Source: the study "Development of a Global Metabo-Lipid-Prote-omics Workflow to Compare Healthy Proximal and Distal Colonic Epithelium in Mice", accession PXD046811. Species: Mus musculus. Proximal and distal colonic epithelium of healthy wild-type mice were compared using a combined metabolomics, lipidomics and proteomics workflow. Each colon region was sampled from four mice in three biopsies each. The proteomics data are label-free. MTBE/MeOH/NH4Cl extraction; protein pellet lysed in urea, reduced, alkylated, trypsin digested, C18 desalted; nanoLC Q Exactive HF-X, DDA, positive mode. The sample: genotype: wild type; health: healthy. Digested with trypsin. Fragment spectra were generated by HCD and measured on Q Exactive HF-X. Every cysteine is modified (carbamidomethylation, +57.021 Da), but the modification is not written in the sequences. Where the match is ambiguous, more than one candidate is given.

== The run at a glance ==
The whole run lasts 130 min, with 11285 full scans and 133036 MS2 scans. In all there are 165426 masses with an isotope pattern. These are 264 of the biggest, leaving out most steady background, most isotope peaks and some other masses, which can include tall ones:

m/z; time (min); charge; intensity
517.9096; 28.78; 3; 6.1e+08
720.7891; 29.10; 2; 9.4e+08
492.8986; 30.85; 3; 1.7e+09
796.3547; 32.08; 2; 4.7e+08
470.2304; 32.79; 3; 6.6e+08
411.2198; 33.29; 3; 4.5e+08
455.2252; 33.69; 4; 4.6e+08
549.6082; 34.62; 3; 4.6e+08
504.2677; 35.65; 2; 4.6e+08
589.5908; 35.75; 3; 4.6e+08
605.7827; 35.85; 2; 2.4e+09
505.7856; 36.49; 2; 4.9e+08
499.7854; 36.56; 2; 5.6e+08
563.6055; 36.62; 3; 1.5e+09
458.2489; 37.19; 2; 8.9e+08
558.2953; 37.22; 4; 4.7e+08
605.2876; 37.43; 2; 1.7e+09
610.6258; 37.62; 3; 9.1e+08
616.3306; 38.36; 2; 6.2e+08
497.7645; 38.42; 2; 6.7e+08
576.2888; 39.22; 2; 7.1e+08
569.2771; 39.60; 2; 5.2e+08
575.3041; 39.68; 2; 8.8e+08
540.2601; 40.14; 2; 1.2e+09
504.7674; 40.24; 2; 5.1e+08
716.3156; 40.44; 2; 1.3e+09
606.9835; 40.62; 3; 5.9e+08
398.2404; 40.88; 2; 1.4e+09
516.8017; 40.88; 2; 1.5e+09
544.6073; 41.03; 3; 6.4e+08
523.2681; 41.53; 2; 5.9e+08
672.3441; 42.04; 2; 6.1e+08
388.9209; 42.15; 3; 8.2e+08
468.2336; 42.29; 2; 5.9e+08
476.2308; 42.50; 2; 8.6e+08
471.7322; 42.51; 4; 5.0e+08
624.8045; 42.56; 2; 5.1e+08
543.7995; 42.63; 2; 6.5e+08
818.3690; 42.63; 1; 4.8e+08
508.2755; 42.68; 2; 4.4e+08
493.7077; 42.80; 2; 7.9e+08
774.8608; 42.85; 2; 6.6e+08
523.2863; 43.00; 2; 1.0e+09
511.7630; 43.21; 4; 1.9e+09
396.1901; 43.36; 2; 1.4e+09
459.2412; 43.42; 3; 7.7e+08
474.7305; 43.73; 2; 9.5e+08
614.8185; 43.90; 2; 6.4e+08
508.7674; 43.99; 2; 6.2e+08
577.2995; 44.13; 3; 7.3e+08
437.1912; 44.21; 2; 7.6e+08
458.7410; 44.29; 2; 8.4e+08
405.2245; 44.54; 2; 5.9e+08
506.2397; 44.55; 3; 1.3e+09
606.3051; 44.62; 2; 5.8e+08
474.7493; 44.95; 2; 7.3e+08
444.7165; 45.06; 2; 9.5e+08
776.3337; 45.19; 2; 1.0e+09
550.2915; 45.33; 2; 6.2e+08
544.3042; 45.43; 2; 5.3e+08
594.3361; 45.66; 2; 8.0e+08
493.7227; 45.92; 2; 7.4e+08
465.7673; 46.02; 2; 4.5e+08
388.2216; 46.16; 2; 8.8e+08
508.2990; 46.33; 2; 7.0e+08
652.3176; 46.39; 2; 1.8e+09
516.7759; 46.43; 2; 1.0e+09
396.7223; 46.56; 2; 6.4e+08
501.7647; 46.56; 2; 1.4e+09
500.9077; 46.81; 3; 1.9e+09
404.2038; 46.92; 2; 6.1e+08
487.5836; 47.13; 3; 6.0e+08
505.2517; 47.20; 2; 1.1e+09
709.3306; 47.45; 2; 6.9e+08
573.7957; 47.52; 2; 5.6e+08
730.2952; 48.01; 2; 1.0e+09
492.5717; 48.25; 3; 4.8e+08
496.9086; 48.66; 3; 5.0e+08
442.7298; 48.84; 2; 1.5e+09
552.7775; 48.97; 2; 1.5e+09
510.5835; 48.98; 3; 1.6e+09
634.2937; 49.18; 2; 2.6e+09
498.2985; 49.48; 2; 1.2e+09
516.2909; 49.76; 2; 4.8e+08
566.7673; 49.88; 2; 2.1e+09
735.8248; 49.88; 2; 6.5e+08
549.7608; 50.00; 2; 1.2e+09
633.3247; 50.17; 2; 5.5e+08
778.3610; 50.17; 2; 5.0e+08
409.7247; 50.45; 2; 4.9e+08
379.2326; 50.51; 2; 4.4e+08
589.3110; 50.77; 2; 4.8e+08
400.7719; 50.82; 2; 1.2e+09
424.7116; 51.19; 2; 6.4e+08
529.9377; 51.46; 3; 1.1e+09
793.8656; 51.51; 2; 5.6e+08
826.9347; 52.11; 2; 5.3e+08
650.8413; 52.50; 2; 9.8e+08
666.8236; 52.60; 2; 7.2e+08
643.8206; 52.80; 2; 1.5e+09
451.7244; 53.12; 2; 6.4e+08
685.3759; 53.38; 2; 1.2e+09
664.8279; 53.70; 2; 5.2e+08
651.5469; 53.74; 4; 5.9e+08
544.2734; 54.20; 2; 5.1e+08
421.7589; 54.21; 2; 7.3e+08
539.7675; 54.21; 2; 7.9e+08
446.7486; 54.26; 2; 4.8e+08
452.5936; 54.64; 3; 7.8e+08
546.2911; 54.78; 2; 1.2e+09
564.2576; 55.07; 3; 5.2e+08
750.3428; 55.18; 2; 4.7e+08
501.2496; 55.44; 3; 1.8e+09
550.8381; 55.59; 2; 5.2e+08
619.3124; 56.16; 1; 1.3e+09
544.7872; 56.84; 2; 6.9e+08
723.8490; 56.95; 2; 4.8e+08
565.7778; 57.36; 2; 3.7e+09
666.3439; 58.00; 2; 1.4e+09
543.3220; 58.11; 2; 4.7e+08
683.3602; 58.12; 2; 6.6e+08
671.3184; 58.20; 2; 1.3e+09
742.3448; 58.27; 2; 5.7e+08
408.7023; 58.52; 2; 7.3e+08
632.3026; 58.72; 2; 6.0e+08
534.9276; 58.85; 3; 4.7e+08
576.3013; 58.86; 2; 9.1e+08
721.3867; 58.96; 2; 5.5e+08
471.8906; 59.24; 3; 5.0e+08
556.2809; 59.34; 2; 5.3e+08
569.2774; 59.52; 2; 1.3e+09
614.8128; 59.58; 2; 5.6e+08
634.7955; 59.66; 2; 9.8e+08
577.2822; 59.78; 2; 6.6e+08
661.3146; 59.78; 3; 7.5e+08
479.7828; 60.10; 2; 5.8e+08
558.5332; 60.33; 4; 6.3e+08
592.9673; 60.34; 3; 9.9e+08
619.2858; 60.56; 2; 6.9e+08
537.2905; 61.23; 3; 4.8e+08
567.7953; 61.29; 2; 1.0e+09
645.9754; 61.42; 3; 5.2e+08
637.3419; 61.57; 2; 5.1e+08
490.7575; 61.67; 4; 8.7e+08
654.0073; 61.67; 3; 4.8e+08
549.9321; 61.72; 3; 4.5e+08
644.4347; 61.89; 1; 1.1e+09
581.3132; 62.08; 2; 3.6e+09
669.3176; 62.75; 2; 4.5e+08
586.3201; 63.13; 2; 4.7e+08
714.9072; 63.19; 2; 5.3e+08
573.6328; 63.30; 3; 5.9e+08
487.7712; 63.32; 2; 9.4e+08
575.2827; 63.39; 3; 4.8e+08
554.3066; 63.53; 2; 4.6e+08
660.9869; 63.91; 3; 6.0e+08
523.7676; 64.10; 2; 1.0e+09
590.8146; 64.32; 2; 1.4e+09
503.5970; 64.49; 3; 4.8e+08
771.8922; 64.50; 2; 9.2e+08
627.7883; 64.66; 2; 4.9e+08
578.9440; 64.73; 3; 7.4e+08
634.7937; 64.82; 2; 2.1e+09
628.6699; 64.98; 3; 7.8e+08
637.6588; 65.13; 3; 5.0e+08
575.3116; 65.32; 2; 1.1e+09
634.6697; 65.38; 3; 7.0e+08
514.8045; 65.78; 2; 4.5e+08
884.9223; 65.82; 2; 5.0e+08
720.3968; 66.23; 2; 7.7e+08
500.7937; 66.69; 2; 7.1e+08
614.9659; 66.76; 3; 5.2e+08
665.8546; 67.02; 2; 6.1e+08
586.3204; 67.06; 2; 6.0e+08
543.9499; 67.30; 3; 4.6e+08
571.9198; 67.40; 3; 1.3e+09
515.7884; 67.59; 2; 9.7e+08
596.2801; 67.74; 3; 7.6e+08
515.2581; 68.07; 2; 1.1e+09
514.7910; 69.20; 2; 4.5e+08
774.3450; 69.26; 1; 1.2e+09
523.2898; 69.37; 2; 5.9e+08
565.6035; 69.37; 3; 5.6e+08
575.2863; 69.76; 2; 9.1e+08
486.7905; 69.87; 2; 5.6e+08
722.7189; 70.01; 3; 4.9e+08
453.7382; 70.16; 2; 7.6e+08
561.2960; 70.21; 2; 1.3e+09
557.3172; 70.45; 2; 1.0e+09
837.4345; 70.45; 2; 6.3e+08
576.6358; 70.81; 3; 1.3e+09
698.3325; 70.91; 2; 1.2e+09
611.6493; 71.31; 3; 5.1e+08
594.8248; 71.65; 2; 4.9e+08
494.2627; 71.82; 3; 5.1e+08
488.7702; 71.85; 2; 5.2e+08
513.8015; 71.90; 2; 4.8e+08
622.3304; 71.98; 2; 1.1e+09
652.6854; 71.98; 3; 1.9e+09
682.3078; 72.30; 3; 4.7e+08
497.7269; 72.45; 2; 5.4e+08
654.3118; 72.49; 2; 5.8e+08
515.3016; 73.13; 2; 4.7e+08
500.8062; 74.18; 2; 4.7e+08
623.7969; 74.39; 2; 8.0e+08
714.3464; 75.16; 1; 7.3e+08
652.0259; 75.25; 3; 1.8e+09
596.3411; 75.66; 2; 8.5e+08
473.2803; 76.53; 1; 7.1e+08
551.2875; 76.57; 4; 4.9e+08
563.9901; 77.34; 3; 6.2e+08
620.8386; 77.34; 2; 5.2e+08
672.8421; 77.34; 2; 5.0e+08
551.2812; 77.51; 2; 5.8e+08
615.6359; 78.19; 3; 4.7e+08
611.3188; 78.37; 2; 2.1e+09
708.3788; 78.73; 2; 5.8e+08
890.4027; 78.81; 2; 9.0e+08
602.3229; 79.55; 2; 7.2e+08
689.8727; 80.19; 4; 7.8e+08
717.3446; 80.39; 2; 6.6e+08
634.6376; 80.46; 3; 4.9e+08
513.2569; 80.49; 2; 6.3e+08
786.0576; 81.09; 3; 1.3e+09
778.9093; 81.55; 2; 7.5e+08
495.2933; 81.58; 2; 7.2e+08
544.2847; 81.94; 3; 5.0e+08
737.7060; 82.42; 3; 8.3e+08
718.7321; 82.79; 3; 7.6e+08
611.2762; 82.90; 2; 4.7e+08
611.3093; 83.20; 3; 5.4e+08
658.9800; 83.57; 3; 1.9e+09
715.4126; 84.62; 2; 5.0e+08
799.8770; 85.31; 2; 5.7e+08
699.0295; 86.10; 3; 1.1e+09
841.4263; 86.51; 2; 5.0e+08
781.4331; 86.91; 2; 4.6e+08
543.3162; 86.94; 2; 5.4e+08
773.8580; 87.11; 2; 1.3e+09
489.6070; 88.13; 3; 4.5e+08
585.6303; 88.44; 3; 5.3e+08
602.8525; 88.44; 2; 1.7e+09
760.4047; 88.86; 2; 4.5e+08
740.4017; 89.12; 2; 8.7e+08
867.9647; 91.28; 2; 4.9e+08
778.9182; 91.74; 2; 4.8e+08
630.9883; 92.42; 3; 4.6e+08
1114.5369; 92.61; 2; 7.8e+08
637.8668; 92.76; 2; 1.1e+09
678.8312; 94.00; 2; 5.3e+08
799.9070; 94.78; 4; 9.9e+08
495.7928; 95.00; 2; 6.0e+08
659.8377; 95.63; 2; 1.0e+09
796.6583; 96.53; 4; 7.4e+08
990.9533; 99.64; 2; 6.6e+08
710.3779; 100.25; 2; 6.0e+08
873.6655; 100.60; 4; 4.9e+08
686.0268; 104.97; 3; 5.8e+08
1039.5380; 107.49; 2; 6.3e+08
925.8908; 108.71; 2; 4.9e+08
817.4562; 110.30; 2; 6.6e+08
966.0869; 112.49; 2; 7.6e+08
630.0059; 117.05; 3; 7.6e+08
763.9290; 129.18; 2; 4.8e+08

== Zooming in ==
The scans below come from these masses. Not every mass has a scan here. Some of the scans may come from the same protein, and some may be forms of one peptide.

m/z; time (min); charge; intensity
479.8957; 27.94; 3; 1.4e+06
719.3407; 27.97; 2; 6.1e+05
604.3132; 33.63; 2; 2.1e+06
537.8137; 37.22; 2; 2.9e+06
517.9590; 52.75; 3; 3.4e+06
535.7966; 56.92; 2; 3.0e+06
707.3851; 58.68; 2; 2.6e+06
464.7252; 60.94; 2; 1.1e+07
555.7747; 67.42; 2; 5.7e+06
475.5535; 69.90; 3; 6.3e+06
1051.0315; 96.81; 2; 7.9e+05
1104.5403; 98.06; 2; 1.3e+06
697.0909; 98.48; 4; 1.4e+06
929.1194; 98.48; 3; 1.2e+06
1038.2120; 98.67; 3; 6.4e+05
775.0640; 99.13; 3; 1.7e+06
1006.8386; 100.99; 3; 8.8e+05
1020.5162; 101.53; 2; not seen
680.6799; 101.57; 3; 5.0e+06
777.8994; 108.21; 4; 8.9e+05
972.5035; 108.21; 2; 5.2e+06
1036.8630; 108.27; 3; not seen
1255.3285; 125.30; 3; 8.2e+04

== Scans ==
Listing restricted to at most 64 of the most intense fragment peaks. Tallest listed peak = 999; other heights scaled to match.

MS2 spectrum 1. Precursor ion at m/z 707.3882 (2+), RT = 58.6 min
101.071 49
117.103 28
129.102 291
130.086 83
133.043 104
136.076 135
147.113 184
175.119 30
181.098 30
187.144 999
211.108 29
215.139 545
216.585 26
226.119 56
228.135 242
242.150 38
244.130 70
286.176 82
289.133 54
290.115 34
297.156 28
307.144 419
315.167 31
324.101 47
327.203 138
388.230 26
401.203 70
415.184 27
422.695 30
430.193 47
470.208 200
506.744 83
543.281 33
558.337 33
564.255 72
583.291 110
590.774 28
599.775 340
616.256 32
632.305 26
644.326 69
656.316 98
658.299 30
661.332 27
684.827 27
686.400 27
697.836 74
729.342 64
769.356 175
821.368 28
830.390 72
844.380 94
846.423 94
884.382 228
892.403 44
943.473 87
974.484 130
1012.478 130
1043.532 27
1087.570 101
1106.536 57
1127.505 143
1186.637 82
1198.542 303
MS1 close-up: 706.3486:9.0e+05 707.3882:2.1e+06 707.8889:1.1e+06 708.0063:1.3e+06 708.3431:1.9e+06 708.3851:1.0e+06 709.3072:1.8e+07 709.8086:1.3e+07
Leading candidate: VQVIQCQGLAAAR - fairly confident, 90%
Ions assigned: 101.07 Imm-Q, 133.04 Imm-C(cam), 175.12 y1, 211.11 b2-NH3, 228.14 b2, 327.20 b3, 388.23 y4, 558.34 y6, 686.40 y7, 846.42 y8, 974.48 y9, 1087.57 y10, 1186.64 y11

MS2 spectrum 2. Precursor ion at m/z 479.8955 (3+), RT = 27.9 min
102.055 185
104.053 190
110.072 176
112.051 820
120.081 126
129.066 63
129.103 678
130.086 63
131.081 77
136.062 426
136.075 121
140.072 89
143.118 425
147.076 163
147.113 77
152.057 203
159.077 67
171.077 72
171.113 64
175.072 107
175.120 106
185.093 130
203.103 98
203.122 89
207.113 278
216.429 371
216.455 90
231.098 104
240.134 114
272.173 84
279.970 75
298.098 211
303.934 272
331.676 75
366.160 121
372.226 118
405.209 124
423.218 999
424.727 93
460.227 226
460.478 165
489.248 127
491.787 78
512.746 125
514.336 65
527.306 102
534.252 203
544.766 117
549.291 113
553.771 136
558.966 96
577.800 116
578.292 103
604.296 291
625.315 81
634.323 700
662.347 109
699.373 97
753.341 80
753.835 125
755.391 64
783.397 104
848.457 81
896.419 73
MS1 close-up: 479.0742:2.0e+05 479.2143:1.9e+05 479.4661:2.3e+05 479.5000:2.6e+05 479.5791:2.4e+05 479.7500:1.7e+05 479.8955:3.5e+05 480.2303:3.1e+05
Leading candidate: ETTEESVKETER - confident, 99%
Ions assigned: 102.06 a1, 175.12 y1, 203.10 a2, 231.10 b2, 331.68 y5²⁺, 405.21 y3, 424.73 y7²⁺, 489.25 y8²⁺, 534.25 y4, 544.77 y9-H2O²⁺, 553.77 y9²⁺, 604.30 y10²⁺, 662.35 y5

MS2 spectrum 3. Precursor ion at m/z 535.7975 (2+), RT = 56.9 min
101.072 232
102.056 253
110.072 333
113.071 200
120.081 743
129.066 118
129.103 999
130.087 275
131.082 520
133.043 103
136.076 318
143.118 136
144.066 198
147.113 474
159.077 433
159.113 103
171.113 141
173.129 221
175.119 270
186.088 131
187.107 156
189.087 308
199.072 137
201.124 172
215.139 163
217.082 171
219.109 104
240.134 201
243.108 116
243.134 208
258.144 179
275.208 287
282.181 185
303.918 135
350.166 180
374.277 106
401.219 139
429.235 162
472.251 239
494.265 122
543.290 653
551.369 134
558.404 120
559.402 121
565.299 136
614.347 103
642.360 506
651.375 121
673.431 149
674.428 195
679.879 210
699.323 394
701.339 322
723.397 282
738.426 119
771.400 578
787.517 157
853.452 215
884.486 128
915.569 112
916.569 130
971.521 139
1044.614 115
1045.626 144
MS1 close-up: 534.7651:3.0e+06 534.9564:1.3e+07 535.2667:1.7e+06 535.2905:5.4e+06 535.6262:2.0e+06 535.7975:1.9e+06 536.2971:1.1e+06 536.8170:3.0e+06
Leading candidate: VSIEVAAPER - confident, 99%
Ions assigned: 102.06 Imm-E, 159.11 a2, 175.12 y1, 187.11 b2, 240.13 AAP internal, 282.18 b3-H2O, 401.22 y3, 429.24 b4, 472.25 y4, 543.29 y5, 642.36 y6, 771.40 y7, 884.49 y8, 971.52 y9

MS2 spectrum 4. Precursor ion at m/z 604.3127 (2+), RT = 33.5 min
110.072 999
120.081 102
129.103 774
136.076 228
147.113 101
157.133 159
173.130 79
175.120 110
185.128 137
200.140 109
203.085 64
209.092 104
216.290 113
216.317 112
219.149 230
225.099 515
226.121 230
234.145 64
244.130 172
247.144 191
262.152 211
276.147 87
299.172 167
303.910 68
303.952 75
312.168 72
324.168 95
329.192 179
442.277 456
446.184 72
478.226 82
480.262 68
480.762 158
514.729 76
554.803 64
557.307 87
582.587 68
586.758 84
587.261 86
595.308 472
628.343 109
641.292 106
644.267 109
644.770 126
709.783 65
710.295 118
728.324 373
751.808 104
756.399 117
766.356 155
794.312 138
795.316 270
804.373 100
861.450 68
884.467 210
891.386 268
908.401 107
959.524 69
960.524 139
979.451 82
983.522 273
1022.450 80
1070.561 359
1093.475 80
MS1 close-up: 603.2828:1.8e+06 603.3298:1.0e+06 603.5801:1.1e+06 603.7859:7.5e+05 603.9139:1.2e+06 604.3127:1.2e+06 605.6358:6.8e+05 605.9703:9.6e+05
Leading candidate: HSVQQADLPGR - confident, 99%
Ions assigned: 110.07 Imm-H, 175.12 y1, 225.10 b2, 312.17 y3-NH3, 324.17 b3, 329.19 y3, 442.28 y4, 557.31 y5, 595.31 precursor-H2O²⁺, 628.34 y6, 756.40 y7, 766.36 b7, 884.47 y8, 983.52 y9, 1070.56 y10

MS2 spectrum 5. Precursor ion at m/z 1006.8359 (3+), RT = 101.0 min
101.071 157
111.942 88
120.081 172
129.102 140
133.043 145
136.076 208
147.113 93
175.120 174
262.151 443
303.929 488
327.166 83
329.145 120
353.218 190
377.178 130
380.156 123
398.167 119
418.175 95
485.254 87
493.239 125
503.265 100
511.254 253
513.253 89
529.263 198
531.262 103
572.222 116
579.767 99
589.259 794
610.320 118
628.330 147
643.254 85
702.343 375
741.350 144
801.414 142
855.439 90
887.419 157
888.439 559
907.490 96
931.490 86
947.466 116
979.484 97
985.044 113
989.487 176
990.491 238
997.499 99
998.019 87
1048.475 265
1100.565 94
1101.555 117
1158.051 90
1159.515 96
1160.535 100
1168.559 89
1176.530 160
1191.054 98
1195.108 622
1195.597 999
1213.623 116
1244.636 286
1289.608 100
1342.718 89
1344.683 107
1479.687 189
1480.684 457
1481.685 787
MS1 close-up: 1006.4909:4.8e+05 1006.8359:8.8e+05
Leading candidate: EAQSLVPLRPGSLDTYIQCSVLPDDSR isolated at M+2 - fairly confident, 90%
Ions assigned: 101.07 Imm-Q, 133.04 Imm-C(cam), 136.08 Imm-Y, 175.12 y1, 262.15 y2, 329.15 b3, 377.18 y3, 398.17 b4-H2O, 511.25 b5-H2O, 529.26 b5, 572.22 y5-NH3, 579.77 y10-H2O²⁺, 589.26 y5, 610.32 b6-H2O, 628.33 b6, 702.34 y6, 801.41 y7, 855.44 b16-H2O²⁺, 888.44 y8, 1048.48 y9, 1159.52 y10-NH3, 1176.53 y10, 1195.11 y21²⁺, 1244.64 y22²⁺, 1289.61 y11, 1344.68 y24²⁺

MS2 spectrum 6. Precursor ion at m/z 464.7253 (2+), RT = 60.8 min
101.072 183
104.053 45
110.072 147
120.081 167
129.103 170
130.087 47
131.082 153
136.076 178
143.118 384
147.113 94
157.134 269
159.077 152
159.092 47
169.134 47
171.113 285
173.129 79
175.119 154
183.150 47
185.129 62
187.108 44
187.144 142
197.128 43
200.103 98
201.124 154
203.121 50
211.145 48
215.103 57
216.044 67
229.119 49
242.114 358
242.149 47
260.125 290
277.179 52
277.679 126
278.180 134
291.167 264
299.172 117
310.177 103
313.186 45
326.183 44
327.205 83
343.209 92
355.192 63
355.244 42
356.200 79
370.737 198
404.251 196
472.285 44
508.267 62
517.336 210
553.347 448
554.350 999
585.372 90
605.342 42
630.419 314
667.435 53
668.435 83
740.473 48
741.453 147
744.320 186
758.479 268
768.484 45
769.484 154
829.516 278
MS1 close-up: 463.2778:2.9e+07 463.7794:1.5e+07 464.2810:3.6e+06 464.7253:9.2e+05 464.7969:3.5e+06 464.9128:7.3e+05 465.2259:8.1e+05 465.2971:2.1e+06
Leading candidate: ALGDFDYK - fairly confident, 90%
Ions assigned: 120.08 Imm-F, 129.10 y1-H2O, 130.09 y1-NH3, 136.08 Imm-Y, 147.11 y1, 157.13 a2, 185.13 b2, 242.15 b3, 310.18 y2, 744.32 y6
Another precursor seems to contribute: VAQLLIGSK, charge 2, m/z 464.80; its peaks: 171.11 b2, 291.17 y3, 299.17 b3, 404.25 y4, 517.34 y5, 630.42 y6, 758.48 y7, 829.52 y8

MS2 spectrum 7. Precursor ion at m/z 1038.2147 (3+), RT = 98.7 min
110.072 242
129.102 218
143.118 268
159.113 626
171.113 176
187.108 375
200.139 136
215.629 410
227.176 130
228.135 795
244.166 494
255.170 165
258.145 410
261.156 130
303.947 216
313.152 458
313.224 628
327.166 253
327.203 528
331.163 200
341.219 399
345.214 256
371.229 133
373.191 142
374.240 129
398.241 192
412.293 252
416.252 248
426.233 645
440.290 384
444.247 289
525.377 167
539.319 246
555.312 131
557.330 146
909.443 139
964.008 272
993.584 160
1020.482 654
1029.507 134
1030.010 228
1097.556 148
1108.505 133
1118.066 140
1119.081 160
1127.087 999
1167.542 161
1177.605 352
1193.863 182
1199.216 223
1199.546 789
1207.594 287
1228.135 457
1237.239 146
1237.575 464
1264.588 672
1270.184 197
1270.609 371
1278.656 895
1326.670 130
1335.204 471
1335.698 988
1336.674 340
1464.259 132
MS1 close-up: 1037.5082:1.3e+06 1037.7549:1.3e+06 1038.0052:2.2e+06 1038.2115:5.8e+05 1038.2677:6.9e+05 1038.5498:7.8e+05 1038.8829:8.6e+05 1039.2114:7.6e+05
Leading candidate: SVSGLLTTTPQTPIKTENFNNFYTLTPK - fairly confident, 90%
Ions assigned: 129.10 y1-H2O, 143.12 GL-CO internal, 159.11 a2, 171.11 GL internal, 187.11 b2, 227.18 LL internal, 244.17 y2, 258.15 SGL internal, 313.15 b4-H2O, 327.17 TPQ internal, 327.20 y3-H2O, 331.16 b4, 345.21 y3, 371.23 SGLL internal, 416.25 a5, 426.23 b5-H2O, 440.29 y4-H2O, 444.25 b5, 539.32 b6-H2O, 557.33 b6, 964.01 y16²⁺, 1097.56 y9, 1127.09 y19²⁺, 1177.61 y20²⁺, 1228.14 y21²⁺, 1278.66 y22²⁺, 1326.67 y23-NH3²⁺, 1335.20 y23²⁺, 1335.70 y23²⁺ isotope

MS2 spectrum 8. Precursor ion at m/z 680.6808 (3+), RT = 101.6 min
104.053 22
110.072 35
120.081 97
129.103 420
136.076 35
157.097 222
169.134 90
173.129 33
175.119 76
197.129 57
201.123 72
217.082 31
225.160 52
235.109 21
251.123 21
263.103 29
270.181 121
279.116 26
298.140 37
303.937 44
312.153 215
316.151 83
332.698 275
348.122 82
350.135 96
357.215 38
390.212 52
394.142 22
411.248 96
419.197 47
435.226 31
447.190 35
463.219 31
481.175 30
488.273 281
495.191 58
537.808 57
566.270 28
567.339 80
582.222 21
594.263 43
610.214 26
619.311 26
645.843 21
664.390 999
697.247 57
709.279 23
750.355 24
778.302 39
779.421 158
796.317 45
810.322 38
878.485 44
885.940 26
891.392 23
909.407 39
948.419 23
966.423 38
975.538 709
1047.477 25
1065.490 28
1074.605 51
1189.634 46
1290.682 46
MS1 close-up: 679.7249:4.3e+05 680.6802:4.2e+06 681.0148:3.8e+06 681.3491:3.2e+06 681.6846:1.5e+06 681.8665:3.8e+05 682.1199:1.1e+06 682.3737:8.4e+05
Leading candidate: GVLSDFMTDVPVDPGVVHR - confident, 99%
Ions assigned: 104.05 Imm-M, 110.07 Imm-H, 120.08 Imm-F, 129.10 a2, 157.10 b2, 169.13 VP-CO internal, 173.13 LS-CO internal, 175.12 y1, 197.13 VP internal, 201.12 LS internal, 217.08 TD internal, 235.11 DF-CO internal, 251.12 FM-CO internal, 263.10 DF internal, 270.18 b3, 279.12 FM internal, 298.14 LSD-H2O internal, 312.15 DVP internal, 316.15 LSD internal, 332.70 y6²⁺, 348.12 MTD internal, 350.14 SDF internal, 357.22 b4, 390.21 y7²⁺, 394.14 DFM internal, 411.25 y3, 447.19 MTDV internal, 463.22 LSDF internal, 481.18 SDFM internal, 488.27 y9²⁺, 495.19 DFMT internal, 537.81 y10²⁺, 567.34 y5, 619.31 b6, 645.84 y12²⁺, 664.39 y6, 750.36 b7, 779.42 y7, 878.49 y8, 948.42 b9-H2O, 966.42 b9, 975.54 y9, 1047.48 b10-H2O, 1065.49 b10, 1074.61 y10, 1189.63 y11, 1290.68 y12

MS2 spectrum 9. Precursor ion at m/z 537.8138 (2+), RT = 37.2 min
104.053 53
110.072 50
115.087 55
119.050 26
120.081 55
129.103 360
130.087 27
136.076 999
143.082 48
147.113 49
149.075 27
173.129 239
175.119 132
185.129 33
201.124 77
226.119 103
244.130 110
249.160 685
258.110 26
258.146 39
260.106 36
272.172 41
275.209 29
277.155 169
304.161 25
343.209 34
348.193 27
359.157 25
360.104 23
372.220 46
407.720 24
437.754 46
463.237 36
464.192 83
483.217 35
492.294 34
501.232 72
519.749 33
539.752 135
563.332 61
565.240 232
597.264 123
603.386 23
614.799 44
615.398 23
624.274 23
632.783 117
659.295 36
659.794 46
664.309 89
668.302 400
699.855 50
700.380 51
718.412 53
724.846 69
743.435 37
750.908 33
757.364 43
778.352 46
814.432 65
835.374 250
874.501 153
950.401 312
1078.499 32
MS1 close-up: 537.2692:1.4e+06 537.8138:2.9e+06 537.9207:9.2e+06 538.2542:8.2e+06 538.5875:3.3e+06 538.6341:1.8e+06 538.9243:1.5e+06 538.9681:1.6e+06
Leading candidate: SLGVDSQIKK - fairly confident, 90%
Ions assigned: 129.10 y1-H2O, 130.09 y1-NH3, 147.11 y1, 173.13 a2, 201.12 b2, 258.15 b3, 275.21 y2, 437.75 y8²⁺, 603.39 y5, 718.41 y6, 874.50 y8
Another precursor seems to contribute: YLAADKDGNVTCER, charge 3, m/z 537.92; its peaks: 175.12 y1, 277.16 b2, 304.16 y2, 348.19 b3, 464.19 y3, 565.24 y4, 664.31 y5, 778.35 y6, 835.37 y7, 950.40 y8, 1078.50 y9

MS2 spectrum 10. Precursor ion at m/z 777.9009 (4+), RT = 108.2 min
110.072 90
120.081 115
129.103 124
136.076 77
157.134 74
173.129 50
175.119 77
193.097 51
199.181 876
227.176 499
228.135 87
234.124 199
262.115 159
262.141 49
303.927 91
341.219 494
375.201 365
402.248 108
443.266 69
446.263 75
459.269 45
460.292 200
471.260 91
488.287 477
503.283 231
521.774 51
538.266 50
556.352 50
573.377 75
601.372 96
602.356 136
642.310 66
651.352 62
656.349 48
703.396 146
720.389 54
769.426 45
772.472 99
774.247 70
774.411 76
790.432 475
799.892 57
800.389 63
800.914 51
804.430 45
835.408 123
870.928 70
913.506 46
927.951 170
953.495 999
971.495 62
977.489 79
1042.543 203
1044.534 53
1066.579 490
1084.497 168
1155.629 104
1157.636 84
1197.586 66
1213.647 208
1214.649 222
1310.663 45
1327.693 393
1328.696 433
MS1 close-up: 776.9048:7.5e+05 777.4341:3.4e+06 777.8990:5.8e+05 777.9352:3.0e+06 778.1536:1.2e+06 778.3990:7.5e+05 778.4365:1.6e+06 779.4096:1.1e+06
Leading candidate: GDITKLEVDAIVNAANSSLLGGGGVDGCIHR - fairly confident, 90%
Ions assigned: 110.07 Imm-H, 175.12 y1, 228.14 LGG internal, 341.22 LLGG internal, 521.77 b10²⁺, 642.31 y5, 720.39 b14²⁺, 799.89 y16²⁺, 800.39 y16²⁺ isotope, 804.43 b16-NH3²⁺, 835.41 y17²⁺, 870.93 y18²⁺, 927.95 y19²⁺, 953.50 b9-H2O, 971.50 b9, 977.49 y20²⁺, 1042.54 b10, 1084.50 y11, 1155.63 b11, 1197.59 y12, 1310.66 y13

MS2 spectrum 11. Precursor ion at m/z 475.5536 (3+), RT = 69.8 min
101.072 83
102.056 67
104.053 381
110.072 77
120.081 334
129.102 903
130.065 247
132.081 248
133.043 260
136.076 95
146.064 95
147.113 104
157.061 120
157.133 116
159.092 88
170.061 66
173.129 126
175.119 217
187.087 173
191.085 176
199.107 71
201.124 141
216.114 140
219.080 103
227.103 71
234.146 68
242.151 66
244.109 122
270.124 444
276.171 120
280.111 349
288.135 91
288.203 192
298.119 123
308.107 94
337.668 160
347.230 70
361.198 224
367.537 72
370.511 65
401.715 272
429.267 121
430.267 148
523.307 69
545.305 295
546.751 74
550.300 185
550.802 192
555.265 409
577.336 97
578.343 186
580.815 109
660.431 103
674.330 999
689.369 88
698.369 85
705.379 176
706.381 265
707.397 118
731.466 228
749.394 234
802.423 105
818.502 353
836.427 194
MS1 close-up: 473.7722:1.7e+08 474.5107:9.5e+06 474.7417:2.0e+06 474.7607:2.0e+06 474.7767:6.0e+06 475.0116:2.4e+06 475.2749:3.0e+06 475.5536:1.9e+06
Leading candidate: EWCFKPCEIR - confident, 99%
Ions assigned: 102.06 a1, 120.08 Imm-F, 133.04 Imm-C(cam), 159.09 Imm-W, 175.12 y1, 288.14 a2, 288.20 y2, 298.12 b2-H2O, 337.67 y5²⁺, 370.51 y8³⁺, 401.72 y6²⁺, 546.75 y8-NH3²⁺, 555.27 y8²⁺, 674.33 y5, 802.42 y6

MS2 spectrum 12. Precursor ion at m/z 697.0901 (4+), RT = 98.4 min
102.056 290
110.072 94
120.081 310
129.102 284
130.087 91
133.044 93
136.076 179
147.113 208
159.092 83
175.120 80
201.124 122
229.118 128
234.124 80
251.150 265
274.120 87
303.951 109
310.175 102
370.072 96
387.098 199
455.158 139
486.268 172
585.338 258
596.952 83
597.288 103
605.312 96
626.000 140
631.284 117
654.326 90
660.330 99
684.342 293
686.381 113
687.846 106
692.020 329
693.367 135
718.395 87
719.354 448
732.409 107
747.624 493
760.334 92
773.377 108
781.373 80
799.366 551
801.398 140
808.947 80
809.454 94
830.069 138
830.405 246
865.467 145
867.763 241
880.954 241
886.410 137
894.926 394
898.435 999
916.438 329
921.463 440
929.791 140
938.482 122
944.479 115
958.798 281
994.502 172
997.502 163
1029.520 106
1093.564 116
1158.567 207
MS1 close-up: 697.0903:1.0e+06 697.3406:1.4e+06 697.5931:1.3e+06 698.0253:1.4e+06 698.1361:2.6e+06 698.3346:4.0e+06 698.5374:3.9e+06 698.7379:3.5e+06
Leading candidate: SRLEVTDDLEKVCNEVVDTCLYK - confident, 99%
Ions assigned: 102.06 Imm-E, 129.10 y1-H2O, 130.09 y1-NH3, 133.04 Imm-C(cam), 136.08 Imm-Y, 147.11 y1, 201.12 VT internal, 229.12 EV internal, 274.12 CL internal, 310.18 y2, 486.27 b4, 585.34 b5, 596.95 b15³⁺, 597.29 b15³⁺ isotope, 684.34 y5, 686.38 b6, 693.37 b12²⁺, 773.38 b13²⁺, 799.37 y6, 830.41 b14²⁺, 886.41 b15-NH3²⁺, 894.93 b15²⁺, 898.44 y7, 916.44 b8, 997.50 y8, 1029.52 b9, 1158.57 b10

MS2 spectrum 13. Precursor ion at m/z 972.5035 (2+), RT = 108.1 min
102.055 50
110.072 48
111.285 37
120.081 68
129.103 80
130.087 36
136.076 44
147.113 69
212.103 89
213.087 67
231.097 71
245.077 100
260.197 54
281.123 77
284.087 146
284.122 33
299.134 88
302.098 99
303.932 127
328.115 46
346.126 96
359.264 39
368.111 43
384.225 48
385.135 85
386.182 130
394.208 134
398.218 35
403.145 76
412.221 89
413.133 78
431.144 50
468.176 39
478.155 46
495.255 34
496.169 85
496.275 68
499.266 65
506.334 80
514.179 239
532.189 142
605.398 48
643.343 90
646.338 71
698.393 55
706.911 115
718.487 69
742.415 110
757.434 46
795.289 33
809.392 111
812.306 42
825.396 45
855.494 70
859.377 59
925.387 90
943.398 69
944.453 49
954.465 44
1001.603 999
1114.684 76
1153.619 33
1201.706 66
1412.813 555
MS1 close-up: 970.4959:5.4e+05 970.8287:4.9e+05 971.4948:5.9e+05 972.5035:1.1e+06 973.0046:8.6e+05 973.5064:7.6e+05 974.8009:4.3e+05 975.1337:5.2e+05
Leading candidate: EGDETPNSIPADIVFVIK - confident, 99%
Ions assigned: 102.06 a1, 120.08 Imm-F, 129.10 y1-H2O, 130.09 y1-NH3, 147.11 y1, 212.10 PN internal, 213.09 ET-H2O internal, 231.10 ET internal, 245.08 DE internal, 260.20 y2, 281.12 PNS-H2O internal, 284.09 b3-H2O, 284.12 PAD internal, 299.13 PNS internal, 302.10 b3, 328.12 DET-H2O internal, 346.13 DET internal, 359.26 y3, 403.15 a4, 412.22 PNSI internal, 413.13 b4-H2O, 431.14 b4, 496.28 PADIV internal, 506.33 y4, 514.18 b5-H2O, 532.19 b5, 605.40 y5, 643.34 PADIVF internal, 698.39 y13-NH3²⁺, 706.91 y13²⁺, 718.49 y6, 757.43 y14²⁺, 812.31 b8-H2O, 925.39 b9-H2O, 943.40 b9, 1001.60 y9, 1114.68 y10, 1412.81 y13

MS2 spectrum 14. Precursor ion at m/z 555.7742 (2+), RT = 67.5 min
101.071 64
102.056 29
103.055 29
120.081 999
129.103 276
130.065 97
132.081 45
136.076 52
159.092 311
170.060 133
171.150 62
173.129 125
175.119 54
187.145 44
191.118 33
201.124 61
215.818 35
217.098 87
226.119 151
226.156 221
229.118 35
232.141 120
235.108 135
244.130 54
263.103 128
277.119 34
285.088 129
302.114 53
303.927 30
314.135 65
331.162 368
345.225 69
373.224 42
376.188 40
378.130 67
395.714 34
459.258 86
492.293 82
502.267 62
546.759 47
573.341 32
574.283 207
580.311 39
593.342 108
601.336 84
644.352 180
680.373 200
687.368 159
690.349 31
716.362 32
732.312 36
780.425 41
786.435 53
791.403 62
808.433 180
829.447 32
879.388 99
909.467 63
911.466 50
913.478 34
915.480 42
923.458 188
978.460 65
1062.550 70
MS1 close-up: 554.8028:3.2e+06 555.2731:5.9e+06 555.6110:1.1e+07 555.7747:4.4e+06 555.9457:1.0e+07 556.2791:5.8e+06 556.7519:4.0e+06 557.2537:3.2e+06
Leading candidate: none found

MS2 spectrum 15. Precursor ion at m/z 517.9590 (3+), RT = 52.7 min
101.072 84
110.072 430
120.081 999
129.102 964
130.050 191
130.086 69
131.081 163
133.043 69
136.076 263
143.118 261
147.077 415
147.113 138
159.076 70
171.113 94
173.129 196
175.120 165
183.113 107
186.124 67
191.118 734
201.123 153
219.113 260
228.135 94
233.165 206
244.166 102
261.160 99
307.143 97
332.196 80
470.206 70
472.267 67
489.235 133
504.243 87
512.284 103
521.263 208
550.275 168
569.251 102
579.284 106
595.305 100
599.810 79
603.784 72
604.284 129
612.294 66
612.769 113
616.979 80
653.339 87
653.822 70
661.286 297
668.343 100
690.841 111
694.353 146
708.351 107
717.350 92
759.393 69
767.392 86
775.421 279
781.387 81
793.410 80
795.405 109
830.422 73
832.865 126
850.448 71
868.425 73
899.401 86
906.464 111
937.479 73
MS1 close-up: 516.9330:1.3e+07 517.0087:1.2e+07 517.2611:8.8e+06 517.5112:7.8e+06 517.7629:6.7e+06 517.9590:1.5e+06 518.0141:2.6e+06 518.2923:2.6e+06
Leading candidate: KLETLSLNNNHLR - fairly confident, 90%
Ions assigned: 110.07 Imm-H, 175.12 y1, 472.27 b4, 512.28 precursor-NH3³⁺, 653.34 y5, 767.39 y6

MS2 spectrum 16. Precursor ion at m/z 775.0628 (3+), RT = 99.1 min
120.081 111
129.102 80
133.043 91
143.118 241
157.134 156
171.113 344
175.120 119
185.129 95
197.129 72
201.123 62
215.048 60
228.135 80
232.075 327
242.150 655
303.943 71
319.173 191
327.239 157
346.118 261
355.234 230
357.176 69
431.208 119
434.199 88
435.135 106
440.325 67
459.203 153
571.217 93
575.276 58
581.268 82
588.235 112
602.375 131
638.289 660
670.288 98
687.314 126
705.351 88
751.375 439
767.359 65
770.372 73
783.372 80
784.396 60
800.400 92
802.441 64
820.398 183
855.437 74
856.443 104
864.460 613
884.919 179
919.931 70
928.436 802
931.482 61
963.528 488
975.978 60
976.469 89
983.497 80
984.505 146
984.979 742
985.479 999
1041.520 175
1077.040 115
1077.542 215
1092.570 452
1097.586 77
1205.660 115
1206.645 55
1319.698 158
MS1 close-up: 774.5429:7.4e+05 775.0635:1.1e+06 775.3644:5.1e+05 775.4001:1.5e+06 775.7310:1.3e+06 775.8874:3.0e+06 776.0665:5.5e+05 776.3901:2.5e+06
Leading candidate: GLAILSETEFLSCANDASIRR - confident, 99%
Ions assigned: 120.08 Imm-F, 133.04 Imm-C(cam), 143.12 a2, 171.11 b2, 175.12 y1, 242.15 b3, 327.24 a4, 355.23 b4, 575.28 y10²⁺, 602.38 y5, 705.35 y12²⁺, 820.40 y14²⁺, 884.92 y15²⁺, 919.93 y16-NH3²⁺, 928.44 y16²⁺, 975.98 y17-H2O²⁺, 976.47 y17-NH3²⁺, 984.98 y17²⁺, 985.48 y17²⁺ isotope, 1041.52 y18²⁺, 1077.04 y19²⁺, 1077.54 y19²⁺ isotope
Another precursor seems to contribute: ACNLEVILGFDGSR, charge 2, m/z 775.89; its peaks: 232.08 b2, 319.17 y3, 346.12 b3, 434.20 y4, 459.20 b4, 581.27 y5, 638.29 y6, 687.31 b6, 751.38 y7, 800.40 b7, 864.46 y8, 963.53 y9, 1092.57 y10, 1205.66 y11, 1319.70 y12

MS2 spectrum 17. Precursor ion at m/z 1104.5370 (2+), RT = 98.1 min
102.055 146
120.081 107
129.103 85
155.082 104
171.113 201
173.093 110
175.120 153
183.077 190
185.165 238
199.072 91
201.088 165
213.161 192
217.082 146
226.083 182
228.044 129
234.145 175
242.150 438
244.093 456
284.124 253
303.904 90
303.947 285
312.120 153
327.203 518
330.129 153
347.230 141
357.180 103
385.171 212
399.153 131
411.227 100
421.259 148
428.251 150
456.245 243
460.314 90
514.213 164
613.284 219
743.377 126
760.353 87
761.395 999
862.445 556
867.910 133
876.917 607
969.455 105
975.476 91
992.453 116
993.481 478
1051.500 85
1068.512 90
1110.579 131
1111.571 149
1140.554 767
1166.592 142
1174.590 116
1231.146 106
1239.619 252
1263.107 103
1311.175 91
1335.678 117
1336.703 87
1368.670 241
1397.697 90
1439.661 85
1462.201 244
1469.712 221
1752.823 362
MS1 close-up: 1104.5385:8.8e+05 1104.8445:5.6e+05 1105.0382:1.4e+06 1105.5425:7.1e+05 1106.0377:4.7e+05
Leading candidate: VINEPGETEVFMTPQDFVR - confident, 99%
Ions assigned: 102.06 Imm-E, 120.08 Imm-F, 155.08 PG internal, 175.12 y1, 185.17 a2, 213.16 b2, 226.08 NE-H2O internal, 244.09 NE internal, 284.12 EPG internal, 327.20 b3, 357.18 INE internal, 385.17 PGET internal, 421.26 y3, 428.25 a4, 456.25 b4, 514.21 PGETE internal, 613.28 PGETEV internal, 743.38 y6-H2O, 761.40 y6, 862.45 y7, 867.91 y15-H2O²⁺, 876.92 y15²⁺, 969.46 b9, 975.48 y8-H2O, 993.48 y8, 1051.50 b10-NH3, 1068.51 b10, 1140.55 y9, 1239.62 y10, 1368.67 y11, 1469.71 y12, 1752.82 y15

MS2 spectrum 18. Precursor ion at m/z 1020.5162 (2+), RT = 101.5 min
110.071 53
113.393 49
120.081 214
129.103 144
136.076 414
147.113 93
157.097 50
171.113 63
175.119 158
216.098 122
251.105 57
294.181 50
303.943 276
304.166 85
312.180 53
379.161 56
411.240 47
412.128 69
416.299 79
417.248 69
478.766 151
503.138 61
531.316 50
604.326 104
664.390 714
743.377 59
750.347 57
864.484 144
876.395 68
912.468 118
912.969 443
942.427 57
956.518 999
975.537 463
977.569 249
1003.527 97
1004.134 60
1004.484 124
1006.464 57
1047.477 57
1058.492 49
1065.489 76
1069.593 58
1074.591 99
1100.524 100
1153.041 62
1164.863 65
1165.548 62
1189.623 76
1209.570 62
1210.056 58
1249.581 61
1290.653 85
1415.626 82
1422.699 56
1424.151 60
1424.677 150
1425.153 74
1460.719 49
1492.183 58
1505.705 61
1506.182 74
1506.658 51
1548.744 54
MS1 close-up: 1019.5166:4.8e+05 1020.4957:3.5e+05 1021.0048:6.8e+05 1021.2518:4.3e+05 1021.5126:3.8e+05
The same neutral mass as scan 8, at another charge and at about the same time. The peaks in common include that scan's b7, b10, y1, y3, y6, y9, y10 and y11.
Leading candidate: GVLSDFMTDVPVDPGVVHR - confident, 99%
Ions assigned: 110.07 Imm-H, 120.08 Imm-F, 129.10 a2, 157.10 b2, 175.12 y1, 312.18 y2, 411.24 y3, 664.39 y6, 750.35 b7, 975.54 y9, 1047.48 b10-H2O, 1065.49 b10, 1074.59 y10, 1189.62 y11

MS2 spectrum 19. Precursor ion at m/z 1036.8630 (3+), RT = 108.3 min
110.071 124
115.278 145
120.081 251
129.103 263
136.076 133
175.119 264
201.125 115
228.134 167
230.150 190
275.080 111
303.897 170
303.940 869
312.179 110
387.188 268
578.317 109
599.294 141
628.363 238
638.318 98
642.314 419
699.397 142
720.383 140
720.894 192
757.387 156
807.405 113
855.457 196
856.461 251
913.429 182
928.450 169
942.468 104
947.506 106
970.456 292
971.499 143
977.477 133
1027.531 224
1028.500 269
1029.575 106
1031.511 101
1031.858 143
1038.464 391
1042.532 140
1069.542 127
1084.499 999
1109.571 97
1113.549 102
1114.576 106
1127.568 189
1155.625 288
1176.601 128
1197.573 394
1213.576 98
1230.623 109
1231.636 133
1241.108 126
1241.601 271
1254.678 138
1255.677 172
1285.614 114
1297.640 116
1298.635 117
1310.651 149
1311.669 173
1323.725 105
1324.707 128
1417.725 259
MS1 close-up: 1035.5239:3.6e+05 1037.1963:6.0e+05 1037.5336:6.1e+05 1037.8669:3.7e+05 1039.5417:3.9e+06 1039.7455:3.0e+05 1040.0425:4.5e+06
Same neutral mass as scan 10, in a different charge state and at about the same time. Shared peaks include that scan's b11, b14²⁺, y1, y5, y11, y12, y13 and y20²⁺.
Leading candidate: GDITKLEVDAIVNAANSSLLGGGGVDGCIHR - confident, 99%
Ions assigned: 110.07 Imm-H, 175.12 y1, 201.13 SL internal, 228.13 LGG internal, 230.15 TK internal, 312.18 y2, 387.19 b4, 578.32 b11²⁺, 599.29 y12²⁺, 628.36 b6, 642.31 y5, 720.38 b14²⁺, 856.46 b8, 913.43 y8, 947.51 b19-H2O²⁺, 970.46 y9, 971.50 b9, 977.48 y20²⁺, 1042.53 b10, 1069.54 y22²⁺, 1084.50 y11, 1155.63 b11, 1176.60 b25²⁺, 1197.57 y12, 1241.11 y25²⁺, 1241.60 y25²⁺ isotope, 1254.68 b12, 1255.68 b12 isotope, 1297.64 y26²⁺, 1310.65 y13

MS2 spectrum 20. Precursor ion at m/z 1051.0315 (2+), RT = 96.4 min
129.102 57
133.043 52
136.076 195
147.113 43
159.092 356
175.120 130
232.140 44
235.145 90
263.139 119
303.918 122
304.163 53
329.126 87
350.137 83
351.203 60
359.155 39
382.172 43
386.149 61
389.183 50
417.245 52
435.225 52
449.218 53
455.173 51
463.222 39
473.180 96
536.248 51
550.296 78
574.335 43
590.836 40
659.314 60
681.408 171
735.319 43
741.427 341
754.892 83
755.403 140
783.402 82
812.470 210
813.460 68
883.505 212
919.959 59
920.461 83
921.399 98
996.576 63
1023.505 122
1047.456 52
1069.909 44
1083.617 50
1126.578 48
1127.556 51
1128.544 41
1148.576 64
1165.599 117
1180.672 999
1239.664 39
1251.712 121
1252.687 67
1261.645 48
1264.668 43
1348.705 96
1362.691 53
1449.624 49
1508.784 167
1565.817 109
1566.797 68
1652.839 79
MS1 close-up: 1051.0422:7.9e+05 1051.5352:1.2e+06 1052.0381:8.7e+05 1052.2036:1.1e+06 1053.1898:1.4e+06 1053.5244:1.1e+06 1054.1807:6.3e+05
Leading candidate: VYWSGPCAPSLAAPNLIER - confident, 99%
Ions assigned: 133.04 Imm-C(cam), 136.08 Imm-Y, 159.09 Imm-W, 175.12 y1, 235.15 a2, 263.14 b2, 304.16 y2, 329.13 PCA internal, 386.15 GPCA internal, 417.25 y3, 449.22 b3, 536.25 b4, 590.84 y11²⁺, 741.43 y6, 754.89 y14²⁺, 783.40 y15²⁺, 812.47 y7, 883.51 y8, 919.96 y17²⁺, 920.46 y17²⁺ isotope, 921.40 b8, 996.58 y9, 1083.62 y10, 1180.67 y11, 1251.71 y12, 1508.78 y14, 1565.82 y15, 1652.84 y16

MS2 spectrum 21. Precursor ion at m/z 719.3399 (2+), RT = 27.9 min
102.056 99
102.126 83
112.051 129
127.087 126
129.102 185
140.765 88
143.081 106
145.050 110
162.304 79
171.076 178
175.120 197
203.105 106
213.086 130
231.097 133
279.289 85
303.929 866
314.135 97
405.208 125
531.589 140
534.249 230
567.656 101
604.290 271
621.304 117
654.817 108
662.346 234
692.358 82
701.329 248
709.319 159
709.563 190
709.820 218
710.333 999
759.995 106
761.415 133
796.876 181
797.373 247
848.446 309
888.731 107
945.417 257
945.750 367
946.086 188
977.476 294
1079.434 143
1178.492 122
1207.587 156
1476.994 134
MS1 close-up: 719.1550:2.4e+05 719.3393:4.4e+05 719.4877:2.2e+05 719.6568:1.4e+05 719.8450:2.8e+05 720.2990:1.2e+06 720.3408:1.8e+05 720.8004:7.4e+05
Same neutral mass as scan 2, in a different charge state and at about the same time. The peaks in common include that scan's b2, y1, y3, y4, y5 and y10²⁺.
Leading candidate: ETTEESVKETER - confident, 99%
Ions assigned: 102.06 a1, 175.12 y1, 203.11 a2, 213.09 b2-H2O, 231.10 b2, 314.14 b3-H2O, 405.21 y3, 534.25 y4, 604.29 y10²⁺, 654.82 y11²⁺, 662.35 y5, 710.33 precursor-H2O²⁺, 761.42 y6, 848.45 y7, 977.48 y8, 1207.59 y10

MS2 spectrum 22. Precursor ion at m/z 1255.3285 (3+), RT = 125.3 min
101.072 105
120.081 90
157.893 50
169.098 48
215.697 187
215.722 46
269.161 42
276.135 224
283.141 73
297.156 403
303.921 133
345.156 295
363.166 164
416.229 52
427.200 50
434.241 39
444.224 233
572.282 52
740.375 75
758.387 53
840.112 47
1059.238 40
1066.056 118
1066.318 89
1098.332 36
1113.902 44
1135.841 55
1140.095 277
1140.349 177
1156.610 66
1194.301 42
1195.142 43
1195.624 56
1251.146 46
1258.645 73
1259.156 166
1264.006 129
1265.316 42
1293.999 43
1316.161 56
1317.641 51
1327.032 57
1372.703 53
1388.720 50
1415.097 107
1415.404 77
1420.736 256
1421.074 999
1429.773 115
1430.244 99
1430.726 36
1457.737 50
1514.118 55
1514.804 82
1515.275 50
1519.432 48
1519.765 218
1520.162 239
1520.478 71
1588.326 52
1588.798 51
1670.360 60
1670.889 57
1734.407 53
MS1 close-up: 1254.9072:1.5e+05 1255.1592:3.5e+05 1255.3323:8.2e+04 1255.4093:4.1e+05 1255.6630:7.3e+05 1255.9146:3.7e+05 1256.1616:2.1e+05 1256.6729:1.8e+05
Leading candidate: unassigned

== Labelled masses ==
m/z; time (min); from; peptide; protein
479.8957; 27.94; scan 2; ETTEESVKETER; Gda
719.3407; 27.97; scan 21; ETTEESVKETER; Gda
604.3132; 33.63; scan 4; HSVQQADLPGR; Sytl1
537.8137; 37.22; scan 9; SLGVDSQIKK; Plaa
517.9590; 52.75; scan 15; KLETLSLNNNHLR; Lrrc57
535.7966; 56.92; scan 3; VSIEVAAPER; Sytl1
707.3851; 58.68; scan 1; VQVIQCQGLAAAR; Sytl1
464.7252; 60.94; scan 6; ALGDFDYK; Ppm1a
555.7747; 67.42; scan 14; not assigned; -
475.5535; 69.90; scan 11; EWCFKPCEIR; Gda
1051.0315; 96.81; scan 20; VYWSGPCAPSLAAPNLIER; Irf6
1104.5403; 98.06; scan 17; VINEPGETEVFMTPQDFVR; Micu1
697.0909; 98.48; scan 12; SRLEVTDDLEKVCNEVVDTCLYK; Ppm1a
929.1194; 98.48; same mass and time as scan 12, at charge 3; SRLEVTDDLEKVCNEVVDTCLYK; Ppm1a
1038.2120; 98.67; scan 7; SVSGLLTTTPQTPIKTENFNNFYTLTPK; Stk17b
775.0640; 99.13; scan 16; GLAILSETEFLSCANDASIRR; Plaa
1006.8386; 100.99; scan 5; EAQSLVPLRPGSLDTYIQCSVLPDDSR isolated at M+2; Sytl1
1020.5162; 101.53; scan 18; GVLSDFMTDVPVDPGVVHR; Tpd52l2
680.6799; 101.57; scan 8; GVLSDFMTDVPVDPGVVHR; Tpd52l2
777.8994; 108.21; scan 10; GDITKLEVDAIVNAANSSLLGGGGVDGCIHR; Macrod1
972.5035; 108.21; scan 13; EGDETPNSIPADIVFVIK; Dnajb4
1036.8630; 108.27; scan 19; GDITKLEVDAIVNAANSSLLGGGGVDGCIHR; Macrod1
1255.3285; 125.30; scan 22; not assigned; -

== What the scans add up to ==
- Scans 1, 3, 4 and 5: 4 peptides of Synaptotagmin-like protein 1 (Sytl1, Q99N80). These scans cover residues 140-149, 290-302, 341-351 and 435-461 of its 567 residues.
- Scans 2, 11 and 21: 2 peptides of Guanine deaminase (Gda, Q9R111). These scans cover residues 57-66 and 182-193 of its 454 residues.
- Scans 6 and 12: 2 peptides of Protein phosphatase 1A (Ppm1a, P49443). These scans cover residues 196-203 and 256-278 of its 382 residues.
- Scans 9 and 16: 2 peptides of Phospholipase A-2-activating protein (Plaa, P27612). These scans cover residues 196-216 and 764-773 of its 794 residues.